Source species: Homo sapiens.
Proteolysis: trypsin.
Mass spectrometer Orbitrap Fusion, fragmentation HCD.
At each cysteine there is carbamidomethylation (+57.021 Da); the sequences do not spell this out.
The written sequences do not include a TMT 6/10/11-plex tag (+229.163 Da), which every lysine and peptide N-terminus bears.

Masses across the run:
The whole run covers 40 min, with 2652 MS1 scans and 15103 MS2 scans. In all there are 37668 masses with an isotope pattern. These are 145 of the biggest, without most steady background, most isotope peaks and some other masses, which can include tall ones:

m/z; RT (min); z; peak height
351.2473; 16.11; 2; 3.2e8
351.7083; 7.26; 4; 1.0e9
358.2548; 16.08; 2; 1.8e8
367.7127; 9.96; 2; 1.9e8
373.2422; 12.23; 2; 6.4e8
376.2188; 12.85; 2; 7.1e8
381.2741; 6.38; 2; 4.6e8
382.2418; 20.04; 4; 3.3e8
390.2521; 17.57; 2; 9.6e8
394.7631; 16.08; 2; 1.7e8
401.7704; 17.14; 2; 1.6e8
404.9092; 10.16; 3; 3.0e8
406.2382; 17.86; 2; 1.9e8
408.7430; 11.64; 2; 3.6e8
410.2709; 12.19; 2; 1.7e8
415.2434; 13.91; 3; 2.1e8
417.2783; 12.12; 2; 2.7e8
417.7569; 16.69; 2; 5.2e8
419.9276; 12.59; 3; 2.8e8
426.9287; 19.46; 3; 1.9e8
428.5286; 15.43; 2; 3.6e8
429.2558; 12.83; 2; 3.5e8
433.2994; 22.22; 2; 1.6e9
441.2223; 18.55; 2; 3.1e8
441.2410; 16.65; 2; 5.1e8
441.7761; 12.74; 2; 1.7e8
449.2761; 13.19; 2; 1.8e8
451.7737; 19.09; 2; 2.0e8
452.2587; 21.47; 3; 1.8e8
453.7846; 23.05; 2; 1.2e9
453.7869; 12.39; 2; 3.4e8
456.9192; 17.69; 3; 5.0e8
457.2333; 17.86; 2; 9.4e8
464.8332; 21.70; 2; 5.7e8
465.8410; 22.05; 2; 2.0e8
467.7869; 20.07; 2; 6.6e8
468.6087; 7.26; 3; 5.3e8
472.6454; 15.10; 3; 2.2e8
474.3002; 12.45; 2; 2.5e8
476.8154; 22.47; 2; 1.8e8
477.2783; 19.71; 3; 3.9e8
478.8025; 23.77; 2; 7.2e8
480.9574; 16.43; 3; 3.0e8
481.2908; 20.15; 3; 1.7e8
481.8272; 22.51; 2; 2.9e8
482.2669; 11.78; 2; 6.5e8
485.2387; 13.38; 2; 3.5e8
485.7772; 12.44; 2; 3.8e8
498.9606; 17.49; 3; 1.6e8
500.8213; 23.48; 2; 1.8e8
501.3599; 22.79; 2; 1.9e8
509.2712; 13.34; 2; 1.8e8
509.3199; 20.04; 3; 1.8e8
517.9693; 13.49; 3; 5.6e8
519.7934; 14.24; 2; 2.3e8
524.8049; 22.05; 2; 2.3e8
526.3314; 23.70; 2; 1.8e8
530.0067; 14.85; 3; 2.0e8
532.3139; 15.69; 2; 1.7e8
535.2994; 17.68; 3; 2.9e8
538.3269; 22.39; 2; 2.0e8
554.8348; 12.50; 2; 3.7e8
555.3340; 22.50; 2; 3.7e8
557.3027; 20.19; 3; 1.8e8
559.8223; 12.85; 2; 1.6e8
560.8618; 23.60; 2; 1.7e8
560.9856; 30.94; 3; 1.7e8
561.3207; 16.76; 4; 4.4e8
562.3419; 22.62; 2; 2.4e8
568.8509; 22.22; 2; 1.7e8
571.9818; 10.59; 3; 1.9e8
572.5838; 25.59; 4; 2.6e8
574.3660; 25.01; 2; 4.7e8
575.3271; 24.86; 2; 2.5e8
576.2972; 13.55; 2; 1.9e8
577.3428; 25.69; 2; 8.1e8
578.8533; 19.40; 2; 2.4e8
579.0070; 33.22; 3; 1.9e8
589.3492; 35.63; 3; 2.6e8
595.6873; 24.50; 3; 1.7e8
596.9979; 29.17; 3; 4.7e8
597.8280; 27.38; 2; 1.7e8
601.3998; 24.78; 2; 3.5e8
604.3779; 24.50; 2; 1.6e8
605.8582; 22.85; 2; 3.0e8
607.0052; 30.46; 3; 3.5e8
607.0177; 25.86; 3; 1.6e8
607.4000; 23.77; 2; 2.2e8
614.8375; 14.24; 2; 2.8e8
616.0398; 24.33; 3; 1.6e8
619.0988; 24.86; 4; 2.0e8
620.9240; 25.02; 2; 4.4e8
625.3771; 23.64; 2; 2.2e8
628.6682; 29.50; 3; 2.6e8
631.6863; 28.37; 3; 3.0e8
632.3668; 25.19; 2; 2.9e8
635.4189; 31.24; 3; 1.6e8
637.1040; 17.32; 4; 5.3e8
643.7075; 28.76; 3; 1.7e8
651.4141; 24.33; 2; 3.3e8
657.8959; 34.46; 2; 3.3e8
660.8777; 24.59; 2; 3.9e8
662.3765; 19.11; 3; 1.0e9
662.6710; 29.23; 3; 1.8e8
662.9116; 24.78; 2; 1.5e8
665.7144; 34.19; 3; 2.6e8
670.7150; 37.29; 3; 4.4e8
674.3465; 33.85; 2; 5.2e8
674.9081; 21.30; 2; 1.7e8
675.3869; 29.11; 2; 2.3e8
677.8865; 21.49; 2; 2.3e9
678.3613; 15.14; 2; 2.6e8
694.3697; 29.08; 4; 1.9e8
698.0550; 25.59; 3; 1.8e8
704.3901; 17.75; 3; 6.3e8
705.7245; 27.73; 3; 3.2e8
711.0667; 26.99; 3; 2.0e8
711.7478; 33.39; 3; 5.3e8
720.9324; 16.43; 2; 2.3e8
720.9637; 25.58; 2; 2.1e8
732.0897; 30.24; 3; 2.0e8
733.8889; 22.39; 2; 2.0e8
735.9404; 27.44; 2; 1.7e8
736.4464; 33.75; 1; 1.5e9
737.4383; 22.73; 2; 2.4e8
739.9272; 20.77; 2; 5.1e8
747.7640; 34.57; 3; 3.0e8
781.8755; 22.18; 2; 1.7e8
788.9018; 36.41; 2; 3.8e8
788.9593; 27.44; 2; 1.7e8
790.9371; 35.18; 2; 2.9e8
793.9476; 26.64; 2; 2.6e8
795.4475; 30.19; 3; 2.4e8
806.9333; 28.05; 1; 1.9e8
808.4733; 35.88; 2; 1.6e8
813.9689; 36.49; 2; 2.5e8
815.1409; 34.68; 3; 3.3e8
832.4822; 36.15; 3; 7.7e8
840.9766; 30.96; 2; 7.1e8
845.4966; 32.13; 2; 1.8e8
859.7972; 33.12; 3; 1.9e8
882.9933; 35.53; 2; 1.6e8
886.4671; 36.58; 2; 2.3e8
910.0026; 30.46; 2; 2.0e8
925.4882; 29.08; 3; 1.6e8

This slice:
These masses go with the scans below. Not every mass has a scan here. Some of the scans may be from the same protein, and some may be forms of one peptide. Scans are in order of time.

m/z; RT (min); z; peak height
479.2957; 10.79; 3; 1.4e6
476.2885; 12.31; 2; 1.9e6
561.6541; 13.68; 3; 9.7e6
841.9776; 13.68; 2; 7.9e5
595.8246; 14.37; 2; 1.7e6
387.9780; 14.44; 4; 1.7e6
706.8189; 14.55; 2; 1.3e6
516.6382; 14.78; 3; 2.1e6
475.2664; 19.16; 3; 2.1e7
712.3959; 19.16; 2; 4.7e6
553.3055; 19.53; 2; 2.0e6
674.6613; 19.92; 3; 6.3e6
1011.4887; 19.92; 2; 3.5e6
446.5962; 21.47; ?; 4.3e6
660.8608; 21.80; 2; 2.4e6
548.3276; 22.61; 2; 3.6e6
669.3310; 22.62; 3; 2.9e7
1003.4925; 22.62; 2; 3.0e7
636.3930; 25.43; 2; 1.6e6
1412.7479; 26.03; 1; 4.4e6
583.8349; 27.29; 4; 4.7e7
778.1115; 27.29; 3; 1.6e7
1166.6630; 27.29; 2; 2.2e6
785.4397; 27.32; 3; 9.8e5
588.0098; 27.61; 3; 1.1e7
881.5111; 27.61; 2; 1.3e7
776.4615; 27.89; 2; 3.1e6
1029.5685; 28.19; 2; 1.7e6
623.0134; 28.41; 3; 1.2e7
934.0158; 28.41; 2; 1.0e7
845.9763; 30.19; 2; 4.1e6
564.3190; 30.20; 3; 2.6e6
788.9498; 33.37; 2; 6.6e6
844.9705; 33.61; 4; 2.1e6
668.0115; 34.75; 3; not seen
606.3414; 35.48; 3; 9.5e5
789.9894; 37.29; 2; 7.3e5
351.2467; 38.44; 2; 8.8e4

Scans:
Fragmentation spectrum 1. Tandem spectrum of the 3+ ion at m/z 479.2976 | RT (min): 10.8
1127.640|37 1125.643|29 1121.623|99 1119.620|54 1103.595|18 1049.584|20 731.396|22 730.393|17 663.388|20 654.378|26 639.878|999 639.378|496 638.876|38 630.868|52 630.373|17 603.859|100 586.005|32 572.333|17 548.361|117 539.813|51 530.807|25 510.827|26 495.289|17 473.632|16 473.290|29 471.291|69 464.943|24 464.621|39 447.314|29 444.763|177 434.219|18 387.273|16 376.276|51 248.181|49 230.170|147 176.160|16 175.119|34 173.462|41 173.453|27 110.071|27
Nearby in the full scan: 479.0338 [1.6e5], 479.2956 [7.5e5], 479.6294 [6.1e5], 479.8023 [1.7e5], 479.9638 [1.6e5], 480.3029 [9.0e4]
Fragment matches: 376.276 y1 +K; 447.314 y2 +A; 548.361 y3 +T; 663.388 y4 +D; 510.827 y5(2+) +K; 444.763 b4(2+); 495.289 b5(2+) +T; 530.807 b6(2+) +A; 473.290 parent-H2O(3+); 230.170 tag ion
Candidate: GEKDTAK [secure]

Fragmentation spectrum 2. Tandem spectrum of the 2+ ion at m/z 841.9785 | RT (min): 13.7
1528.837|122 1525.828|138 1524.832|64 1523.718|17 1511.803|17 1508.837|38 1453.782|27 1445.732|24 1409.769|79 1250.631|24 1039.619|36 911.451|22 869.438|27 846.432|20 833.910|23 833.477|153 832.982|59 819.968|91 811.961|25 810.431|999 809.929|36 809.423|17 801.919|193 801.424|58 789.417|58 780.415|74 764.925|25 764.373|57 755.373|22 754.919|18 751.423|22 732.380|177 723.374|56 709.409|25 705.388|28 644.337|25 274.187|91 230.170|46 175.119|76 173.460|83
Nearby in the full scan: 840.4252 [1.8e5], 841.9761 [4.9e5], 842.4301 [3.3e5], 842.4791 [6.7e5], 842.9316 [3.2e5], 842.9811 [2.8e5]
Fragment matches: 175.119 y1 +R; 274.187 y2 +V; 644.337 y6; 846.432 y8 +TT; 1039.619 b5; 1409.769 b9; 705.388 b9(2+); 1508.837 b10 +V; 754.919 b10(2+); 230.170 tag ion
Candidate: SKYTTPSGEVR [probable]

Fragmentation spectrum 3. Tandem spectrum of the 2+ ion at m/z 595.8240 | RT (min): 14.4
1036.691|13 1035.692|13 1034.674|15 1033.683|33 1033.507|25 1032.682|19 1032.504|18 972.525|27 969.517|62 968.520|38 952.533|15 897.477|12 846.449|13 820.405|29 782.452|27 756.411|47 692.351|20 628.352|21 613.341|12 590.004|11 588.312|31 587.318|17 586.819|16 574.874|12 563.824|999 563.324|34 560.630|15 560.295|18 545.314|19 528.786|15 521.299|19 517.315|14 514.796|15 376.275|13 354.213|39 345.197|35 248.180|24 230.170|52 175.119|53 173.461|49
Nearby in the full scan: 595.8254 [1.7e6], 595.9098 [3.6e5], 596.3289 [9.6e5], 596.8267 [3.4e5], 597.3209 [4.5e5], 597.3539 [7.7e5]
Fragment matches: 175.119 y1 +R; 846.449 y7; 345.197 b1 +D; 545.314 b3 +SL; 692.351 b4 +M(+15.99); 820.405 b5 +Q; 354.213 y3-NH3; 782.452 y7-CH4SO; 628.352 b4-CH4SO; 756.411 b5-CH4SO; 952.533 b7-CH4SO; 517.315 a3; 563.824 parent-CH4SO(2+); 586.819 parent-H2O(2+); 587.318 parent-NH3(2+); 230.170 tag ion
Candidate: DSLM(+15.99)QPVR [probable]

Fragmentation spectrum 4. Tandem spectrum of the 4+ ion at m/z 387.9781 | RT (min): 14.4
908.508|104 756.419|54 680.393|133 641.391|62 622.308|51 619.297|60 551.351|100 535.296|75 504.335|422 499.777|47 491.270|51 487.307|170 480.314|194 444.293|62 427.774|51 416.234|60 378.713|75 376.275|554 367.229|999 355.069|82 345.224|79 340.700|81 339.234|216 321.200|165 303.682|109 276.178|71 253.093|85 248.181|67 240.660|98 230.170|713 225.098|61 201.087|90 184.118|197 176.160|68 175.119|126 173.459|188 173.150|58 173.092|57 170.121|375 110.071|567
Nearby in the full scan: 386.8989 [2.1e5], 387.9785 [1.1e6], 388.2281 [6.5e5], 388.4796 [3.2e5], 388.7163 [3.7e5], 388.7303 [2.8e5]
Fragment matches: no ion series assigned
Candidate: unidentified

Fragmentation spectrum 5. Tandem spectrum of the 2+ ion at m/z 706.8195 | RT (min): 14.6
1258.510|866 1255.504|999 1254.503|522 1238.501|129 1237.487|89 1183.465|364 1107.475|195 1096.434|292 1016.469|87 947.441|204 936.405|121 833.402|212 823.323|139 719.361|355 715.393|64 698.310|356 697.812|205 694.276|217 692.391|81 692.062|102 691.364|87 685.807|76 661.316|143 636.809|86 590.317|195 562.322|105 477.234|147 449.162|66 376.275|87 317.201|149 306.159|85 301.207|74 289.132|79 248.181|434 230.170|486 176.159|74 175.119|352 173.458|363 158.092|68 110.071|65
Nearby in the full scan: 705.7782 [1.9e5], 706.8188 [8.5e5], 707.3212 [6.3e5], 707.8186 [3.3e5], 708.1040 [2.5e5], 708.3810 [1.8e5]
Fragment matches: 175.119 y1 +R; 306.159 y2 +M; 694.276 y5 +NNC; 823.323 y6 +E; 936.405 y7 +L; 1096.434 y8 +C; 317.201 b1 +S; 477.234 b2 +C; 590.317 b3 +L; 719.361 b4 +E; 833.402 b5 +N; 947.441 b6 +N; 1107.475 b7 +C; 1238.501 b8 +M; 158.092 y1-NH3; 289.132 y2-NH3; 449.162 y3-NH3; 562.322 a3; 691.364 a4; 697.812 parent-H2O(2+); 698.310 parent-NH3(2+); 230.170 tag ion
Candidate: SCLENNCMR [secure]

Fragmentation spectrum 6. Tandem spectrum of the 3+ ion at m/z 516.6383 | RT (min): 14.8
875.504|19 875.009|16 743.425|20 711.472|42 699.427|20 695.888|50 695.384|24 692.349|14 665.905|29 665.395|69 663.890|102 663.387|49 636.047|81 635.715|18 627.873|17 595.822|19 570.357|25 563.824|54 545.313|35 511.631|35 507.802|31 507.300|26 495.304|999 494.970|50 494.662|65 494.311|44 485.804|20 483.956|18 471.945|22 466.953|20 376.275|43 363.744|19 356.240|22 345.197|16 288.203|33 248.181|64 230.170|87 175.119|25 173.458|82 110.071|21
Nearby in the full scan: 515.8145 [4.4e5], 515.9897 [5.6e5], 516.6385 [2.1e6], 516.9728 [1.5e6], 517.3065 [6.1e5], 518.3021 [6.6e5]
Compared with scan 3, the neutral mass is about 357.26 Da heavier. Shared peaks include scan 3's b1, b3 and b4.
Fragment matches: 376.275 y1 +K; 345.197 b1 +D; 545.313 b3 +SL; 692.349 b4 +M(+15.99); 711.472 y4-NH3; 356.240 y4-NH3(2+); 495.304 parent-CH4SO(3+); 230.170 tag ion
Candidate: DSLM(+15.99)QPVRK [probable]

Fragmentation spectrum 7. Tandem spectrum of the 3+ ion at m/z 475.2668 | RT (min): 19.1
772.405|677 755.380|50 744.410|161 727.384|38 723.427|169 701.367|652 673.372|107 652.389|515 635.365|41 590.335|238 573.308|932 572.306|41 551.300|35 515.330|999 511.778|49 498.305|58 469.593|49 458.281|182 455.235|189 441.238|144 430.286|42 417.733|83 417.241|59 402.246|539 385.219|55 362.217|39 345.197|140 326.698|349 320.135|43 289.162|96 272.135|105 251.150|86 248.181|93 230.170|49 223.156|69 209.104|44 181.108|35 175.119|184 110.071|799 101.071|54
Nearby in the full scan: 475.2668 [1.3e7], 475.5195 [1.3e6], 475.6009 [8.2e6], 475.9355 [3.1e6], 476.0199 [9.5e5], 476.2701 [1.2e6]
Fragment matches: 175.119 y1 +R; 289.162 y2 +N; 402.246 y3 +L; 515.330 y4 +L; 652.389 y5 +H; 326.698 y5(2+); 723.427 y6 +A; 362.217 y6(2+); 345.197 b1 +D; 458.281 b2 +L; 573.308 b3 +D; 701.367 b4 +Q; 772.405 b5 +A; 455.235 b6(2+) +H; 511.778 b7(2+) +L; 272.135 y2-NH3; 385.219 y3-NH3; 498.305 y4-NH3; 635.365 y5-NH3; 417.733 y7-NH3(2+); 755.380 b5-NH3; 430.286 a2; 673.372 a4; 744.410 a5; 469.593 parent-NH3(3+); 181.108 int. AH-CO; 209.104 int. AH; 223.156 int. HL-CO; 251.150 int. HL; 101.071 immonium Q; 110.071 immonium H; 230.170 tag ion
Candidate: DLDQAHLLNR [secure]

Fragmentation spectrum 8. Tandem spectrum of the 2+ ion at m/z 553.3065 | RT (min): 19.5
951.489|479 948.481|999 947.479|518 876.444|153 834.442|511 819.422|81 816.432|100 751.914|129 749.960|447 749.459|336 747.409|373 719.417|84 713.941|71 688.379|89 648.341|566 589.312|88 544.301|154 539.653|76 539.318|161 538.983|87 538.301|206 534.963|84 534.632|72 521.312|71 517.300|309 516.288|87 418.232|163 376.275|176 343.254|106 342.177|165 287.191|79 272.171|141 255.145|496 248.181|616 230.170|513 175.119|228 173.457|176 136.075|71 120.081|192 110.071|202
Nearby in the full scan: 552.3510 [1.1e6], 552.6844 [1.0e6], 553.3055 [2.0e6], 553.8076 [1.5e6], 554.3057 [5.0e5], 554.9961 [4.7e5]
Fragment matches: 175.119 y1 +R; 272.171 y2 +P; 589.312 y5 +MVS; 688.379 y6 +V; 819.422 y7 +M; 287.191 b1 +G; 418.232 b2 +M; 517.300 b3 +V; 648.341 b4 +M; 747.409 b5 +V; 834.442 b6 +S; 255.145 y2-NH3; 342.177 y3-NH3; 816.432 b6-H2O; 719.417 a5; 544.301 parent-H2O(2+); 230.170 tag ion
Candidate: GMVMVSPR [secure]

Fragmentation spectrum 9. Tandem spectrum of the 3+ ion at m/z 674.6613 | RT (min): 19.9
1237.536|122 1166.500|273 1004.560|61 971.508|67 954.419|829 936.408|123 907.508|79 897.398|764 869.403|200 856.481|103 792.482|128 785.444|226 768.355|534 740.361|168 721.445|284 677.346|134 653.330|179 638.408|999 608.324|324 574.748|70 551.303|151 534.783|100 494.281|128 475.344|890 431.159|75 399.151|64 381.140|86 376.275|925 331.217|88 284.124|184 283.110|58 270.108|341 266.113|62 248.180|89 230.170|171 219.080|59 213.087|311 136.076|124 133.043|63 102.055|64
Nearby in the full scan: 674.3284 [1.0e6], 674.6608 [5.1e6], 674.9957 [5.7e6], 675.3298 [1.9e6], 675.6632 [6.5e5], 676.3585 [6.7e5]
Fragment matches: 376.275 y1 +K; 475.344 y2 +V; 638.408 y3 +Y; 785.444 y4 +M(+15.99); 856.481 y5 +A; 971.508 y6 +D; 534.783 y7(2+) +P; 331.217 b1 +T; 494.281 b2 +Y; 551.303 b3 +G; 608.324 b4 +G; 768.355 b5 +C; 897.398 b6 +E; 954.419 b7 +G; 1166.500 b9 +PD; 1237.536 b10 +A; 721.445 y4-CH4SO; 792.482 y5-CH4SO; 907.508 y6-CH4SO; 1004.560 y7-CH4SO; 936.408 b7-H2O; 740.361 a5; 869.403 a6; 653.330 parent-CH4SO(3+); 213.087 int. PD; 219.080 int. AM(+15.99); 266.113 int. EGP-H2O; 270.108 int. GPD; 284.124 int. EGP; 399.151 int. EGPD; 431.159 int. PDAM(+15.99); 102.055 immonium E; 133.043 immonium C(cam); 136.076 immonium Y; 230.170 tag ion
Candidate: TYGGCEGPDAM(+15.99)YVK [secure]

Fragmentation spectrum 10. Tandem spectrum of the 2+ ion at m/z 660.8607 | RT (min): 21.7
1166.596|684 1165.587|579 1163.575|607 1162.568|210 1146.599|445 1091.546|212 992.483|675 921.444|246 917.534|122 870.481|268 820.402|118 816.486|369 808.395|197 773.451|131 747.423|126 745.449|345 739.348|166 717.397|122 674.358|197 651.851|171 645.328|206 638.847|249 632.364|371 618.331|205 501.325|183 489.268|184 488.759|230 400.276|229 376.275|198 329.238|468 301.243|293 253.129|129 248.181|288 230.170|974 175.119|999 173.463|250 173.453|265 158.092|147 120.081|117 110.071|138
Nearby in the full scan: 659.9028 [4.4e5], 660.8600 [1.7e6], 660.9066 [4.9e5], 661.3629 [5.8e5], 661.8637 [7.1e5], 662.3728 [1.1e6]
Fragment matches: 175.119 y1 +R; 820.402 y8; 921.444 y9 +T; 992.483 y10 +A; 329.238 b1 +V; 400.276 b2 +A; 501.325 b3 +T; 632.364 b4 +M; 745.449 b5 +L; 816.486 b6 +A; 917.534 b7 +T; 1146.599 b10 +GGN(+0.98); 158.092 y1-NH3; 301.243 a1; 651.851 parent-H2O(2+); 230.170 tag ion
Candidate: VATMLATGGN(+0.98)R [secure]

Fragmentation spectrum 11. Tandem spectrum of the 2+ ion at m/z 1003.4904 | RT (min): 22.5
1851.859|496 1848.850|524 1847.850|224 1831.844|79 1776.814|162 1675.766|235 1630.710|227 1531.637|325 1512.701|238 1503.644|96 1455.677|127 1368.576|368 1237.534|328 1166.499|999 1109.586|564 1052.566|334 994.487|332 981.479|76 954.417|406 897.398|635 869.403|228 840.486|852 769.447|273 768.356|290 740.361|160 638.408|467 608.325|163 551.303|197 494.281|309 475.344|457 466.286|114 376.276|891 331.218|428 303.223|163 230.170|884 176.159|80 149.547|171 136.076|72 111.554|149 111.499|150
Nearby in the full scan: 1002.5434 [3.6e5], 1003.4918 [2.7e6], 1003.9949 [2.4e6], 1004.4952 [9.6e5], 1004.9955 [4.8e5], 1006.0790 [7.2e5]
Relative to scan 9, this peptide measures about 16.00 Da lighter. Recurring here: scan 9's b5, b6, b7, b9, b10, y1, y2 and y3. Moved by the same mass: scan 9's y4 to 769.447, y5 to 840.486.
Fragment matches: 376.276 y1 +K; 475.344 y2 +V; 638.408 y3 +Y; 769.447 y4 +M; 840.486 y5 +A; 1052.566 y7 +PD; 1109.586 y8 +G; 1455.677 y11 +GCE; 1512.701 y12 +G; 1675.766 y13 +Y; 331.218 b1 +T; 494.281 b2 +Y; 551.303 b3 +G; 608.325 b4 +G; 768.356 b5 +C; 897.398 b6 +E; 954.417 b7 +G; 1166.499 b9 +PD; 1237.534 b10 +A; 1368.576 b11 +M; 1531.637 b12 +Y; 1630.710 b13 +V; 303.223 a1; 466.286 a2; 740.361 a5; 869.403 a6; 1503.644 a12; 994.487 parent-H2O(2+); 136.076 immonium Y; 230.170 tag ion
Candidate: TYGGCEGPDAMYVK [secure]

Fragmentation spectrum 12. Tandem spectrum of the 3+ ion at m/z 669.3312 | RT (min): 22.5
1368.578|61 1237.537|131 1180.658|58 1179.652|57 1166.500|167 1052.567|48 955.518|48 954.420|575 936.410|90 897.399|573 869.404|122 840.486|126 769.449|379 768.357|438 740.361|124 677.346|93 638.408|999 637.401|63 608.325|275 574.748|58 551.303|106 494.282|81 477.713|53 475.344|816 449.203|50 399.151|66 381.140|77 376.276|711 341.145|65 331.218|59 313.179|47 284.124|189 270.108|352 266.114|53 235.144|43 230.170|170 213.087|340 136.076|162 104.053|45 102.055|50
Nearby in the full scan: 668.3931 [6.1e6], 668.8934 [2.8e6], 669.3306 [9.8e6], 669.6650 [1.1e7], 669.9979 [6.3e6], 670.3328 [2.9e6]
The same neutral mass as scan 11, in a different charge state and at about the same time. Shared peaks include scan 11's b10, b11, y1, y2, y3, y4, y5 and y7.
Fragment matches: 376.276 y1 +K; 475.344 y2 +V; 638.408 y3 +Y; 769.449 y4 +M; 840.486 y5 +A; 955.518 y6 +D; 1052.567 y7 +P; 331.218 b1 +T; 494.282 b2 +Y; 551.303 b3 +G; 608.325 b4 +G; 768.357 b5 +C; 897.399 b6 +E; 954.420 b7 +G; 1166.500 b9 +PD; 1237.537 b10 +A; 1368.578 b11 +M; 936.410 b7-H2O; 740.361 a5; 869.404 a6; 213.087 int. PD; 266.114 int. EGP-H2O; 270.108 int. GPD; 284.124 int. EGP; 341.145 int. GPDA; 399.151 int. EGPD; 102.055 immonium E; 104.053 immonium M; 136.076 immonium Y; 230.170 tag ion
Candidate: TYGGCEGPDAMYVK [secure]

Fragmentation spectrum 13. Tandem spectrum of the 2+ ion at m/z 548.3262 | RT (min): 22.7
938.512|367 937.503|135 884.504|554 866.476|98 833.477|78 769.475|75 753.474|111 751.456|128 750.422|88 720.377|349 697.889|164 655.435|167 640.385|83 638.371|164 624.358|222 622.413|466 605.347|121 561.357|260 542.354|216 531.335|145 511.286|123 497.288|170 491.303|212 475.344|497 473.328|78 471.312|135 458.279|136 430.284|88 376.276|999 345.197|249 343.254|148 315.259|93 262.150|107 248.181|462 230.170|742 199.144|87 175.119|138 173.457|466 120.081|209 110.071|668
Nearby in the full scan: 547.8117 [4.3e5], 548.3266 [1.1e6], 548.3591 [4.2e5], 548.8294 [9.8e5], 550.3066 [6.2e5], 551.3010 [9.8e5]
Fragment matches: no ion series assigned
Candidate: no peptide assigned

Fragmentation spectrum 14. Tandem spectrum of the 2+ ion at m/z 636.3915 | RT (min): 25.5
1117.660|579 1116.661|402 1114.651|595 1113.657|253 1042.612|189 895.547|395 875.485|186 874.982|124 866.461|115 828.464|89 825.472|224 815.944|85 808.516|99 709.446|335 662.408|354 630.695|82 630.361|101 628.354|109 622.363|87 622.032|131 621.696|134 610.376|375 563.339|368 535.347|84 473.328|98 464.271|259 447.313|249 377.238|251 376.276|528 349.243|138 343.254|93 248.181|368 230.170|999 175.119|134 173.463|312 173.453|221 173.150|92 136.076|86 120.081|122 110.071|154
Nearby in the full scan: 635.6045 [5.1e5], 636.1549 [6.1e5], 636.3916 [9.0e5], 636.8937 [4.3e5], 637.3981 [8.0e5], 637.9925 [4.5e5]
Fragment matches: 376.276 y1 +K; 447.313 y2 +A; 610.376 y3 +Y; 709.446 y4 +V; 808.516 y5 +V; 895.547 y6 +S; 377.238 b1 +F; 464.271 b2 +S; 563.339 b3 +V; 662.408 b4 +V; 825.472 b5 +Y; 349.243 a1; 535.347 a3; 120.081 immonium F; 136.076 immonium Y; 230.170 tag ion
Candidate: FSVVYAK [secure]

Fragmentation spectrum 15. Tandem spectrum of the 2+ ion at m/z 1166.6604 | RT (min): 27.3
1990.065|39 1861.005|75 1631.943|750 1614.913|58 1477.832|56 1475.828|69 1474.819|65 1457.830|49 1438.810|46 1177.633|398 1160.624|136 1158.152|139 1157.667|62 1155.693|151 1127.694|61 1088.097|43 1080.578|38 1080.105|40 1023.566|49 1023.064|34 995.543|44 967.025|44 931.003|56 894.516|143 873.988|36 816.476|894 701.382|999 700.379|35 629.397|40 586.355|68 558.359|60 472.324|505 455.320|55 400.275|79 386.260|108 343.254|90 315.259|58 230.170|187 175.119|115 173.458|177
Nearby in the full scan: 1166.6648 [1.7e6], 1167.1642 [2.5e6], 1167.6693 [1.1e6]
Fragment matches: 175.119 y1 +R; 472.324 y4 +ALL; 894.516 y8; 1023.566 y9 +E; 1080.578 y10 +G; 1177.633 y11 +P; 1631.943 y13 +PK; 816.476 y13(2+); 873.988 y14(2+) +D; 967.025 y15(2+) +W; 1990.065 y16 +G; 995.543 y16(2+); 343.254 b1 +L; 400.275 b2 +G; 586.355 b3 +W; 701.382 b4 +D; 1155.693 b6 +PK; 1438.810 b9 +PGE; 1861.005 b13; 931.003 b13(2+); 1023.064 b15(2+) +AL; 1614.913 y13-NH3; 1477.832 b10-H2O; 315.259 a1; 558.359 a3; 1127.694 a6; 1157.667 parent-H2O(2+); 1158.152 parent-NH3(2+); 455.320 int. PK; 230.170 tag ion
Candidate: LGWDPKPGEGHLDALLR [secure]

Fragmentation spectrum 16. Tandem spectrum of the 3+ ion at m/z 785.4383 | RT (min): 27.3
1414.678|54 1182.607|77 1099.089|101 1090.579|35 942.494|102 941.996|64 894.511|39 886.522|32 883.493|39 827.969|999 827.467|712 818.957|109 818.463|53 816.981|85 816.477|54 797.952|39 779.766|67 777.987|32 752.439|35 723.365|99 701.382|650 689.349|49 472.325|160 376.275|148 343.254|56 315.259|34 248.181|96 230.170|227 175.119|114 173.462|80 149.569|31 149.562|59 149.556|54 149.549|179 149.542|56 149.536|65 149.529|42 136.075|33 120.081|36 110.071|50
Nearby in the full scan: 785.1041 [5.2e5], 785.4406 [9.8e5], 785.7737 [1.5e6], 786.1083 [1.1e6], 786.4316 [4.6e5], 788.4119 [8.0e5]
Fragment matches: 175.119 y1 +R; 472.325 y4 +ALL; 894.511 y8; 816.477 y13(2+); 343.254 b1 +L; 723.365 b4 +GWD(+21.98); 941.996 b13(2+); 315.259 a1; 779.766 parent-NH3(3+); 110.071 immonium H; 230.170 tag ion; 816.981 y13(2+)+i; 942.494 b13(2+)+i
Candidate: LGWDPKPGEGHLDALLR and a sodium ion in place of a proton (+21.982 Da), position not fixed by the fragments [uncertain]

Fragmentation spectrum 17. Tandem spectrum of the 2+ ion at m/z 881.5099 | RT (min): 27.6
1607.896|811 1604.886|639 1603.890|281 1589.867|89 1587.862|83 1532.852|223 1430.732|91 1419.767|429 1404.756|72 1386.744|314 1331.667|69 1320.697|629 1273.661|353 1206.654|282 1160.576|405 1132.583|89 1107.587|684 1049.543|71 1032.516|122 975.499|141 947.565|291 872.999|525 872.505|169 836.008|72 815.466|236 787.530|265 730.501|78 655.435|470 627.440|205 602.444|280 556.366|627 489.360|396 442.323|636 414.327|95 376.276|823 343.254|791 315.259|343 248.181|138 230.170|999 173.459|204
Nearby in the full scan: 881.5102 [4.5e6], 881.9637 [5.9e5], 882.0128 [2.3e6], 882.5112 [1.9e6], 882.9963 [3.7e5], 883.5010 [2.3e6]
Fragment matches: 376.276 y1 +K; 489.360 y2 +L; 602.444 y3 +L; 730.501 y4 +Q; 787.530 y5 +G; 1107.587 y7 +CC; 1206.654 y8 +V; 1320.697 y9 +N; 1419.767 y10 +V; 343.254 b1 +L; 442.323 b2 +V; 556.366 b3 +N; 655.435 b4 +V; 815.466 b5 +C; 975.499 b6 +C; 1032.516 b7 +G; 1160.576 b8 +Q; 1273.661 b9 +L; 1386.744 b10 +L; 315.259 a1; 414.327 a2; 627.440 a4; 1132.583 a8; 872.505 parent-H2O(2+); 872.999 parent-NH3(2+); 230.170 tag ion
Candidate: LVNVCCGQLLK [secure]

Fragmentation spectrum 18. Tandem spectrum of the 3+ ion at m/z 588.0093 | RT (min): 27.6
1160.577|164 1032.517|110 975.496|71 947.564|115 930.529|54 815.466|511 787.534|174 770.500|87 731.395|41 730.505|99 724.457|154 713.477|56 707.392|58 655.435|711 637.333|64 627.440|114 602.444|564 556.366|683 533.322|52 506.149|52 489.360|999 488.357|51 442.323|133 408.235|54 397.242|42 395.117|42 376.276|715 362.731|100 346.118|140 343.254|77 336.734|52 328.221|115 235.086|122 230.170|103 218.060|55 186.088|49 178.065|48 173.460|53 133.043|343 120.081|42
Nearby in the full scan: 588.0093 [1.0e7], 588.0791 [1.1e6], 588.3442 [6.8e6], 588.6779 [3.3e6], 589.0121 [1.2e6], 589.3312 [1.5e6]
The same neutral mass as scan 17, at another charge and at about the same time. Shared peaks include scan 17's b5, b6, b7, b8, y1, y2, y3 and y4.
Fragment matches: 376.276 y1 +K; 489.360 y2 +L; 602.444 y3 +L; 730.505 y4 +Q; 947.564 y6 +CG; 343.254 b1 +L; 442.323 b2 +V; 556.366 b3 +N; 655.435 b4 +V; 815.466 b5 +C; 975.496 b6 +C; 1032.517 b7 +G; 1160.577 b8 +Q; 713.477 y4-NH3; 770.500 y5-NH3; 930.529 y6-NH3; 627.440 a4; 186.088 int. GQ; 218.060 int. CG; 346.118 int. CGQ; 506.149 int. CCGQ; 133.043 immonium C(cam); 230.170 tag ion
Candidate: LVNVCCGQLLK [secure]

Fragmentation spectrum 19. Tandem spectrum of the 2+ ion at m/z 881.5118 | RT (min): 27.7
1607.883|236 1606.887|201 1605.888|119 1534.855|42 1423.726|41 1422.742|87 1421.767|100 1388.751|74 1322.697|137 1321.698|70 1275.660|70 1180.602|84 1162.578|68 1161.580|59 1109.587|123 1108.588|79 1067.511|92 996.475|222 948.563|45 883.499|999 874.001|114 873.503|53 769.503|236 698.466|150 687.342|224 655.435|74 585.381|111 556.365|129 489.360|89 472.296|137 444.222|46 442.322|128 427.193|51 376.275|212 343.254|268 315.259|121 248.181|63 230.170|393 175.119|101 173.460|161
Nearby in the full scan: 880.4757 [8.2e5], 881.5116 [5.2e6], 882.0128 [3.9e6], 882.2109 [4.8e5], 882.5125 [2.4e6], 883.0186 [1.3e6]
The same neutral mass as scan 18, in a different charge state and at about the same time. The peaks in common include scan 18's b1, b2, b3, b4, y1 and y2.
Fragment matches: 376.275 y1 +K; 489.360 y2 +L; 343.254 b1 +L; 442.322 b2 +V; 556.365 b3 +N; 655.435 b4 +V; 315.259 a1; 230.170 tag ion
Candidate: LVNVCCGQLLK [secure]

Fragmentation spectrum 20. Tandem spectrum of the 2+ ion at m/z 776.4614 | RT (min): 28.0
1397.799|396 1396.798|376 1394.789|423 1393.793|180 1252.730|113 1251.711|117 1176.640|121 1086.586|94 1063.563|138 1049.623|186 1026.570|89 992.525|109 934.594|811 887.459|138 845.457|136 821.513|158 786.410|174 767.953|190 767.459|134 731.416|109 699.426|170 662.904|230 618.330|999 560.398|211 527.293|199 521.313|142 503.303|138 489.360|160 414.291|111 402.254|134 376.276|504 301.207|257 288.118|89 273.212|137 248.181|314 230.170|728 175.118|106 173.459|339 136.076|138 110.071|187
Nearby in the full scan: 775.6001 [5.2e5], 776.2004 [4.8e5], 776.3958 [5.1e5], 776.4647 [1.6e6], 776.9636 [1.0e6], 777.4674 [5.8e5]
Fragment matches: 376.276 y1 +K; 489.360 y2 +L; 560.398 y3 +A; 821.513 y5 +NF; 934.594 y6 +L; 1049.623 y7 +D; 1251.711 y9 +TT; 301.207 b1 +A; 402.254 b2 +T; 503.303 b3 +T; 618.330 b4 +D; 731.416 b5 +L; 845.457 b6 +N; 992.525 b7 +F; 1063.563 b8 +A; 1176.640 b9 +L; 273.212 a1; 767.459 parent-H2O(2+); 767.953 parent-NH3(2+); 230.170 tag ion
Candidate: ATTDLNFALK [secure]

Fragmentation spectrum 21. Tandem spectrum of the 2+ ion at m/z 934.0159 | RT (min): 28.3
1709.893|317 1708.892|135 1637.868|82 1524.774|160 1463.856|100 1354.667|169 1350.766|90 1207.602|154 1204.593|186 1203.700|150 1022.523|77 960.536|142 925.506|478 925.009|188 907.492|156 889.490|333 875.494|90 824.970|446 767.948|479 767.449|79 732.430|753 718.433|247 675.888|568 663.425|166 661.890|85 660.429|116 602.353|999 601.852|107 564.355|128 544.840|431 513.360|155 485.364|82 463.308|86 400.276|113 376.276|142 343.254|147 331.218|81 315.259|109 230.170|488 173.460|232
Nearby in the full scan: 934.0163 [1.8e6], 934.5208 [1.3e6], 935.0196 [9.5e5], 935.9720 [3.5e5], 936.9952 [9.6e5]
Fragment matches: 376.276 y1 +K; 463.308 y2 +S; 564.355 y3 +T; 663.425 y4 +V; 907.492 y6 +ED; 1022.523 y7 +D; 1207.602 y9 +GQ; 1354.667 y10 +F; 1524.774 y12 +GI; 343.254 b1 +I; 400.276 b2 +G; 513.360 b3 +I; 660.429 b4 +F; 960.536 b7 +GQD; 889.490 y6-H2O; 315.259 a1; 485.364 a3; 925.009 parent-H2O(2+); 925.506 parent-NH3(2+); 230.170 tag ion
Candidate: IGIFGQDEDVTSK [secure]

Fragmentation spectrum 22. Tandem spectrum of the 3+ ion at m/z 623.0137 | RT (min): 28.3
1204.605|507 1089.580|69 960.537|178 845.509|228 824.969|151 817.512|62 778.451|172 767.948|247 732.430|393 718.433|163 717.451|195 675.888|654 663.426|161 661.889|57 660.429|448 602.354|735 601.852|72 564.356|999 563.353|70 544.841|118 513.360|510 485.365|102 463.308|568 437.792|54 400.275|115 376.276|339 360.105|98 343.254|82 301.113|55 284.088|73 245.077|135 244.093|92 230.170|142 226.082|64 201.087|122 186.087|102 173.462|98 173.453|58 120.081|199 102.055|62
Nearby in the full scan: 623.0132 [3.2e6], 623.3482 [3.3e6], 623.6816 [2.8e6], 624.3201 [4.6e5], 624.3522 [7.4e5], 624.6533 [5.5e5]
The same neutral mass as scan 21, at another charge and at about the same time. The peaks in common include scan 21's b2, b3, b4, b7, y1, y2, y3 and y4.
Fragment matches: 376.276 y1 +K; 463.308 y2 +S; 564.356 y3 +T; 663.426 y4 +V; 778.451 y5 +D; 343.254 b1 +I; 400.275 b2 +G; 513.360 b3 +I; 660.429 b4 +F; 717.451 b5 +G; 845.509 b6 +Q; 960.537 b7 +D; 1089.580 b8 +E; 1204.605 b9 +D; 485.365 a3; 817.512 a6; 186.087 int. GQ; 244.093 int. QD; 245.077 int. DE; 301.113 int. GQD; 360.105 int. DED; 102.055 immonium E; 120.081 immonium F; 230.170 tag ion
Candidate: IGIFGQDEDVTSK [secure]

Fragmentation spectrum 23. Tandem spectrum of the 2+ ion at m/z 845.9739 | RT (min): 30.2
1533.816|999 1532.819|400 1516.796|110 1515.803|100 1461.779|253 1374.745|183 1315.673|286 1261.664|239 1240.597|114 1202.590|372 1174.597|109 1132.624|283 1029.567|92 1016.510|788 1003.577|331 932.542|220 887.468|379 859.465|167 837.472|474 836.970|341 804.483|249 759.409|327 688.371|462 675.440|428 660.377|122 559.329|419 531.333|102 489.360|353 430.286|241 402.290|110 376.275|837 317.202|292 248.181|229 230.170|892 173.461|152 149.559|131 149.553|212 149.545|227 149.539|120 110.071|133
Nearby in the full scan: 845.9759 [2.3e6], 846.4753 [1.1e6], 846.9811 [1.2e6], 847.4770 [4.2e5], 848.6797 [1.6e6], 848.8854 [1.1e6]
Fragment matches: 376.275 y1 +K; 489.360 y2 +L; 675.440 y3 +W; 804.483 y4 +E; 932.542 y5 +Q; 1003.577 y6 +A; 1132.624 y7 +E; 1261.664 y8 +E; 1374.745 y9 +L; 317.202 b1 +S; 430.286 b2 +L; 559.329 b3 +E; 688.371 b4 +E; 759.409 b5 +A; 887.468 b6 +Q; 1016.510 b7 +E; 1202.590 b8 +W; 1315.673 b9 +L; 402.290 a2; 531.333 a3; 660.377 a4; 1174.597 a8; 836.970 parent-H2O(2+); 230.170 tag ion; 837.472 parent-H2O(2+)+i
Candidate: SLEEAQEWLK [secure]

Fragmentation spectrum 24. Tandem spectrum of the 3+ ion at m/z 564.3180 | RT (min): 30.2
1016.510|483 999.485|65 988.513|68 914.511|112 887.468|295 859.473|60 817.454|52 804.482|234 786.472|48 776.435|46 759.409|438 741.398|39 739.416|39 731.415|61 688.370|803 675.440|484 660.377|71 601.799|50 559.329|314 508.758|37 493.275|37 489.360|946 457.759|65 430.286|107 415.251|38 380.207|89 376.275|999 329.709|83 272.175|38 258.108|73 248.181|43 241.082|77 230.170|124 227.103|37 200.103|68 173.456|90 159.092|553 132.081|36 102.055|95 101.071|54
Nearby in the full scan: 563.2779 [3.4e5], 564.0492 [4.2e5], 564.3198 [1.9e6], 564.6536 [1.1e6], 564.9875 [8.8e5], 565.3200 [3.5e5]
The same neutral mass as scan 23, at another charge and at about the same time. The peaks in common include scan 23's b4, b5, b6, b7, y1, y2, y3 and y4.
Fragment matches: 376.275 y1 +K; 489.360 y2 +L; 675.440 y3 +W; 804.482 y4 +E; 430.286 b2 +SL; 559.329 b3 +E; 688.370 b4 +E; 759.409 b5 +A; 887.468 b6 +Q; 1016.510 b7 +E; 329.709 y3-NH3(2+); 786.472 y4-H2O; 741.398 b5-H2O; 999.485 b7-NH3; 660.377 a4; 731.415 a5; 859.473 a6; 988.513 a7; 200.103 int. AQ; 258.108 int. QE; 101.071 immonium Q; 102.055 immonium E; 159.092 immonium W; 230.170 tag ion
Candidate: SLEEAQEWLK [secure]

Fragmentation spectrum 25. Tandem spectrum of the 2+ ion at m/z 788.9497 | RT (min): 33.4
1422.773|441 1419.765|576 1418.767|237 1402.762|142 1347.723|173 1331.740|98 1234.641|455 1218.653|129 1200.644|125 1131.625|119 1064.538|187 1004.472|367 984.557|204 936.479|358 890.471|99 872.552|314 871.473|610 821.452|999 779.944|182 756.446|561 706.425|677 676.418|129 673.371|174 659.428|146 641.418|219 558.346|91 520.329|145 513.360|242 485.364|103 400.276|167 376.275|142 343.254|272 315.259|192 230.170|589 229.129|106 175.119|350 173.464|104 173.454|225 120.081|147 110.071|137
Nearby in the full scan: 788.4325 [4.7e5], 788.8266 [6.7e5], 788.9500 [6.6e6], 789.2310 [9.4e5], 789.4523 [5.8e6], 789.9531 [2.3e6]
Fragment matches: 175.119 y1 +R; 706.425 y6; 821.452 y7 +D; 936.479 y8 +N(+0.98); 1064.538 y9 +Q; 1234.641 y11 +GL; 343.254 b1 +L; 400.276 b2 +G; 513.360 b3 +L; 641.418 b4 +Q; 756.446 b5 +N(+0.98); 871.473 b6 +D; 984.557 b7 +L; 1131.625 b8 +F; 1218.653 b9 +S; 1331.740 b10 +L; 229.129 y2-NH3; 1200.644 b9-H2O; 315.259 a1; 485.364 a3; 779.944 parent-H2O(2+); 120.081 immonium F; 230.170 tag ion
Candidate: LGLQN(+0.98)DLFSLAR [secure]

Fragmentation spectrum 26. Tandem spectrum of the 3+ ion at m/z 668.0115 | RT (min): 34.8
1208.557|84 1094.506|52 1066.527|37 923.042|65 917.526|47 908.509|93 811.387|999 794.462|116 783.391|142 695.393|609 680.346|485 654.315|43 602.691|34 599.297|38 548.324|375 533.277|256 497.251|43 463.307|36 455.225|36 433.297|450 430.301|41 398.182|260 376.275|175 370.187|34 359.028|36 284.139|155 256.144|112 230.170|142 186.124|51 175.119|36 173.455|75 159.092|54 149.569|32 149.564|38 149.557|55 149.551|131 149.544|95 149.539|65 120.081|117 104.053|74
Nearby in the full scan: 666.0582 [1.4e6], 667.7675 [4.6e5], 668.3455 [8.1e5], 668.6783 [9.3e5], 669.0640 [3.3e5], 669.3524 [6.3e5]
Fragment matches: 376.275 y1 +K; 433.297 y2 +G; 548.324 y3 +D; 695.393 y4 +F; 794.462 y5 +V; 908.509 y6 +N; 533.277 b3 +TSD; 680.346 b4 +F; 811.387 b5 +M; 1208.557 b8 +PWN; 783.391 a5; 256.144 int. PW-CO; 284.139 int. PW; 398.182 int. PWN; 497.251 int. PWNV; 104.053 immonium M; 120.081 immonium F; 159.092 immonium W; 230.170 tag ion
Candidate: TSDFMPWNVFDGK [secure]

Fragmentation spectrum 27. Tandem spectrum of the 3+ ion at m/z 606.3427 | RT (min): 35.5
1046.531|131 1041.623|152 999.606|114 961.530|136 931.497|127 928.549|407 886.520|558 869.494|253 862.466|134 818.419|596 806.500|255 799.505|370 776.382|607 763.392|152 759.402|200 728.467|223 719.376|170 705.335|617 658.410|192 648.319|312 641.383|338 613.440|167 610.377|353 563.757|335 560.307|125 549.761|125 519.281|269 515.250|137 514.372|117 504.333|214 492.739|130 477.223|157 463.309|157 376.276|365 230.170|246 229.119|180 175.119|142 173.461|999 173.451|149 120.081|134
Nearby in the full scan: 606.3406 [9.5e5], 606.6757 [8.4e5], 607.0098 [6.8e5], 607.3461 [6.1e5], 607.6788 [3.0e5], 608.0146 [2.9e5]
Fragment matches: 175.119 y1 +R; 514.372 y4 +ILL; 613.440 y5 +V; 728.467 y6 +D; 799.505 y7 +A; 928.549 y8 +E; 1041.623 y9 +I; 519.281 b3 +SMA; 648.319 b4 +E; 776.382 b5 +Q; 230.170 tag ion
Candidate: SMAEQIEADVILLR [secure]

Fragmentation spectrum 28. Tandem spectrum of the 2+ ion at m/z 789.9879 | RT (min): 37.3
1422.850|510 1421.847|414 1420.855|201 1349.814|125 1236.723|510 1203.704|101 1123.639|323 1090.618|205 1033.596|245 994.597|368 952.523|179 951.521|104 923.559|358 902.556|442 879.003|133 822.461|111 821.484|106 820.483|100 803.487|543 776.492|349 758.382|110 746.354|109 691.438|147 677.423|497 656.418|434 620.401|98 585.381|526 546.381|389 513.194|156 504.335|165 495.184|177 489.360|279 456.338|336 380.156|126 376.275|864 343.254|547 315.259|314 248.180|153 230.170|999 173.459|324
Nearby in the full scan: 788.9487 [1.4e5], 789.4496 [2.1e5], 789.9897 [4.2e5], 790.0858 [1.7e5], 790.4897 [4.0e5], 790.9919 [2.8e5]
Fragment matches: 376.275 y1 +K; 489.360 y2 +L; 546.381 y3 +G; 677.423 y4 +M; 776.492 y5 +V; 923.559 y6 +F; 994.597 y7 +A; 1123.639 y8 +E; 1236.723 y9 +L; 343.254 b1 +I; 456.338 b2 +L; 585.381 b3 +E; 656.418 b4 +A; 803.487 b5 +F; 902.556 b6 +V; 1033.596 b7 +M; 1090.618 b8 +G; 1203.704 b9 +L; 315.259 a1; 230.170 tag ion
Candidate: ILEAFVMGLK [secure]

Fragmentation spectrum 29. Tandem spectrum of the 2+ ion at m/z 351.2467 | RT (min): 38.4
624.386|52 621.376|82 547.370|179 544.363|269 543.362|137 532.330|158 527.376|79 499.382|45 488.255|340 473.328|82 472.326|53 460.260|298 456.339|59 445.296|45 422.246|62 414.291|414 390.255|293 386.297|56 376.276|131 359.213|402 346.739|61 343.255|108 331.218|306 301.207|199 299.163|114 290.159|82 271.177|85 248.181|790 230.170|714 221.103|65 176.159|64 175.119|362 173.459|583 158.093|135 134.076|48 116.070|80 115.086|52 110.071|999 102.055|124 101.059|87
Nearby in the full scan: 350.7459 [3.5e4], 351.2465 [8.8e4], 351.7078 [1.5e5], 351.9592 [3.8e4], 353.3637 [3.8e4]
Fragment matches: no ion series assigned
Candidate: unknown

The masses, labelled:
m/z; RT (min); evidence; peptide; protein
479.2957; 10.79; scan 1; GEKDTAK; MVP
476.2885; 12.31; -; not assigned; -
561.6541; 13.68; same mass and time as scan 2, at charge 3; SKYTTPSGEVR; NPEPPS (or a close relative)
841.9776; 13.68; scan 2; SKYTTPSGEVR; NPEPPS (or a close relative)
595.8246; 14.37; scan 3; DSLM(+15.99)QPVR; VPS4A
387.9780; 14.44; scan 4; not assigned; -
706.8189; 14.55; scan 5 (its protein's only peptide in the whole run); SCLENNCMR; CLUL1 (rests on one peptide)
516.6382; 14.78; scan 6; DSLM(+15.99)QPVRK; VPS4A
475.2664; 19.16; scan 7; DLDQAHLLNR; AK8
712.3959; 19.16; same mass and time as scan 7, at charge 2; DLDQAHLLNR; AK8
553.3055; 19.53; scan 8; GMVMVSPR; GTPBP1
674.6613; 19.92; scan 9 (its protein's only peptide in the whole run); TYGGCEGPDAM(+15.99)YVK; ELOC (rests on one peptide)
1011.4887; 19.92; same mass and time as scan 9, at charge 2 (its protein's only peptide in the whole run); TYGGCEGPDAM(+15.99)YVK; ELOC (rests on one peptide)
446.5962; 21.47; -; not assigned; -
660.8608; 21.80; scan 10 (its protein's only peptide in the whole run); VATMLATGGN(+0.98)R; GHITM (rests on one peptide)
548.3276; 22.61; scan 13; not assigned; -
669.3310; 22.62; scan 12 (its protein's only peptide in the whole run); TYGGCEGPDAMYVK; ELOC (rests on one peptide)
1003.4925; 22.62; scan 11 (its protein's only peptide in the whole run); TYGGCEGPDAMYVK; ELOC (rests on one peptide)
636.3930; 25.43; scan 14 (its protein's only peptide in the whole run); FSVVYAK; AHSG (rests on one peptide)
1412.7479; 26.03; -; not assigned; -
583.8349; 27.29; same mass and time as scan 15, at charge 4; LGWDPKPGEGHLDALLR; NPEPPS
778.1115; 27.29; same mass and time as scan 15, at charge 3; LGWDPKPGEGHLDALLR; NPEPPS
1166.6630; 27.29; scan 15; LGWDPKPGEGHLDALLR; NPEPPS
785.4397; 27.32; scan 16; LGWDPKPGEGHLDALLR + a sodium ion in place of a proton (+21.982 Da) (site open) (only a guess); NPEPPS, if the peptide is right
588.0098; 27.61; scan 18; LVNVCCGQLLK; AK8
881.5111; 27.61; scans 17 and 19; LVNVCCGQLLK; AK8
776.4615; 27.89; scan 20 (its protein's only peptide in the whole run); ATTDLNFALK; EQTN (rests on one peptide)
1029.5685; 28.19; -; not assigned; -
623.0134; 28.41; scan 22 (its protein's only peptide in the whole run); IGIFGQDEDVTSK; ATP2A2 (rests on one peptide)
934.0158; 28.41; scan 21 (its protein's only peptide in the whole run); IGIFGQDEDVTSK; ATP2A2 (rests on one peptide)
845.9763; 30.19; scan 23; SLEEAQEWLK; ECHDC1
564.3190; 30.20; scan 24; SLEEAQEWLK; ECHDC1
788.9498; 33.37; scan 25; LGLQN(+0.98)DLFSLAR; NPEPPS
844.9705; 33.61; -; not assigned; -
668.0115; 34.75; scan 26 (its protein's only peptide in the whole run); TSDFMPWNVFDGK; FAM120B (rests on one peptide)
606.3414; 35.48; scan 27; SMAEQIEADVILLR; GTPBP1
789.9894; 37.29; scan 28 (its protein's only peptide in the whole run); ILEAFVMGLK; DRC1 (rests on one peptide)
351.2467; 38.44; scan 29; not assigned; -

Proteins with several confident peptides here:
- Scans 2, 15 and 25: 3 peptides of Puromycin-sensitive aminopeptidase (NPEPPS, P55786). These scans cover residues 162-172, 616-627 and 690-706 of its 919 residues. 1 of the peptides could also come from a close relative. Scan 16 may belong here too.
- Scans 3 and 6: 2 peptides of Vacuolar protein sorting-associated protein 4A (VPS4A, Q9UN37). These scans cover residues 340-348 of its 437 residues.
- Scans 7, 17, 18 and 19: 2 peptides of Adenylate kinase 8 (AK8, Q96MA6). These scans cover residues 294-304 and 358-367 of its 479 residues.
- Scans 8 and 27: 2 peptides of GTP-binding protein 1 (GTPBP1, O00178). These scans cover residues 122-135 and 476-483 of its 669 residues.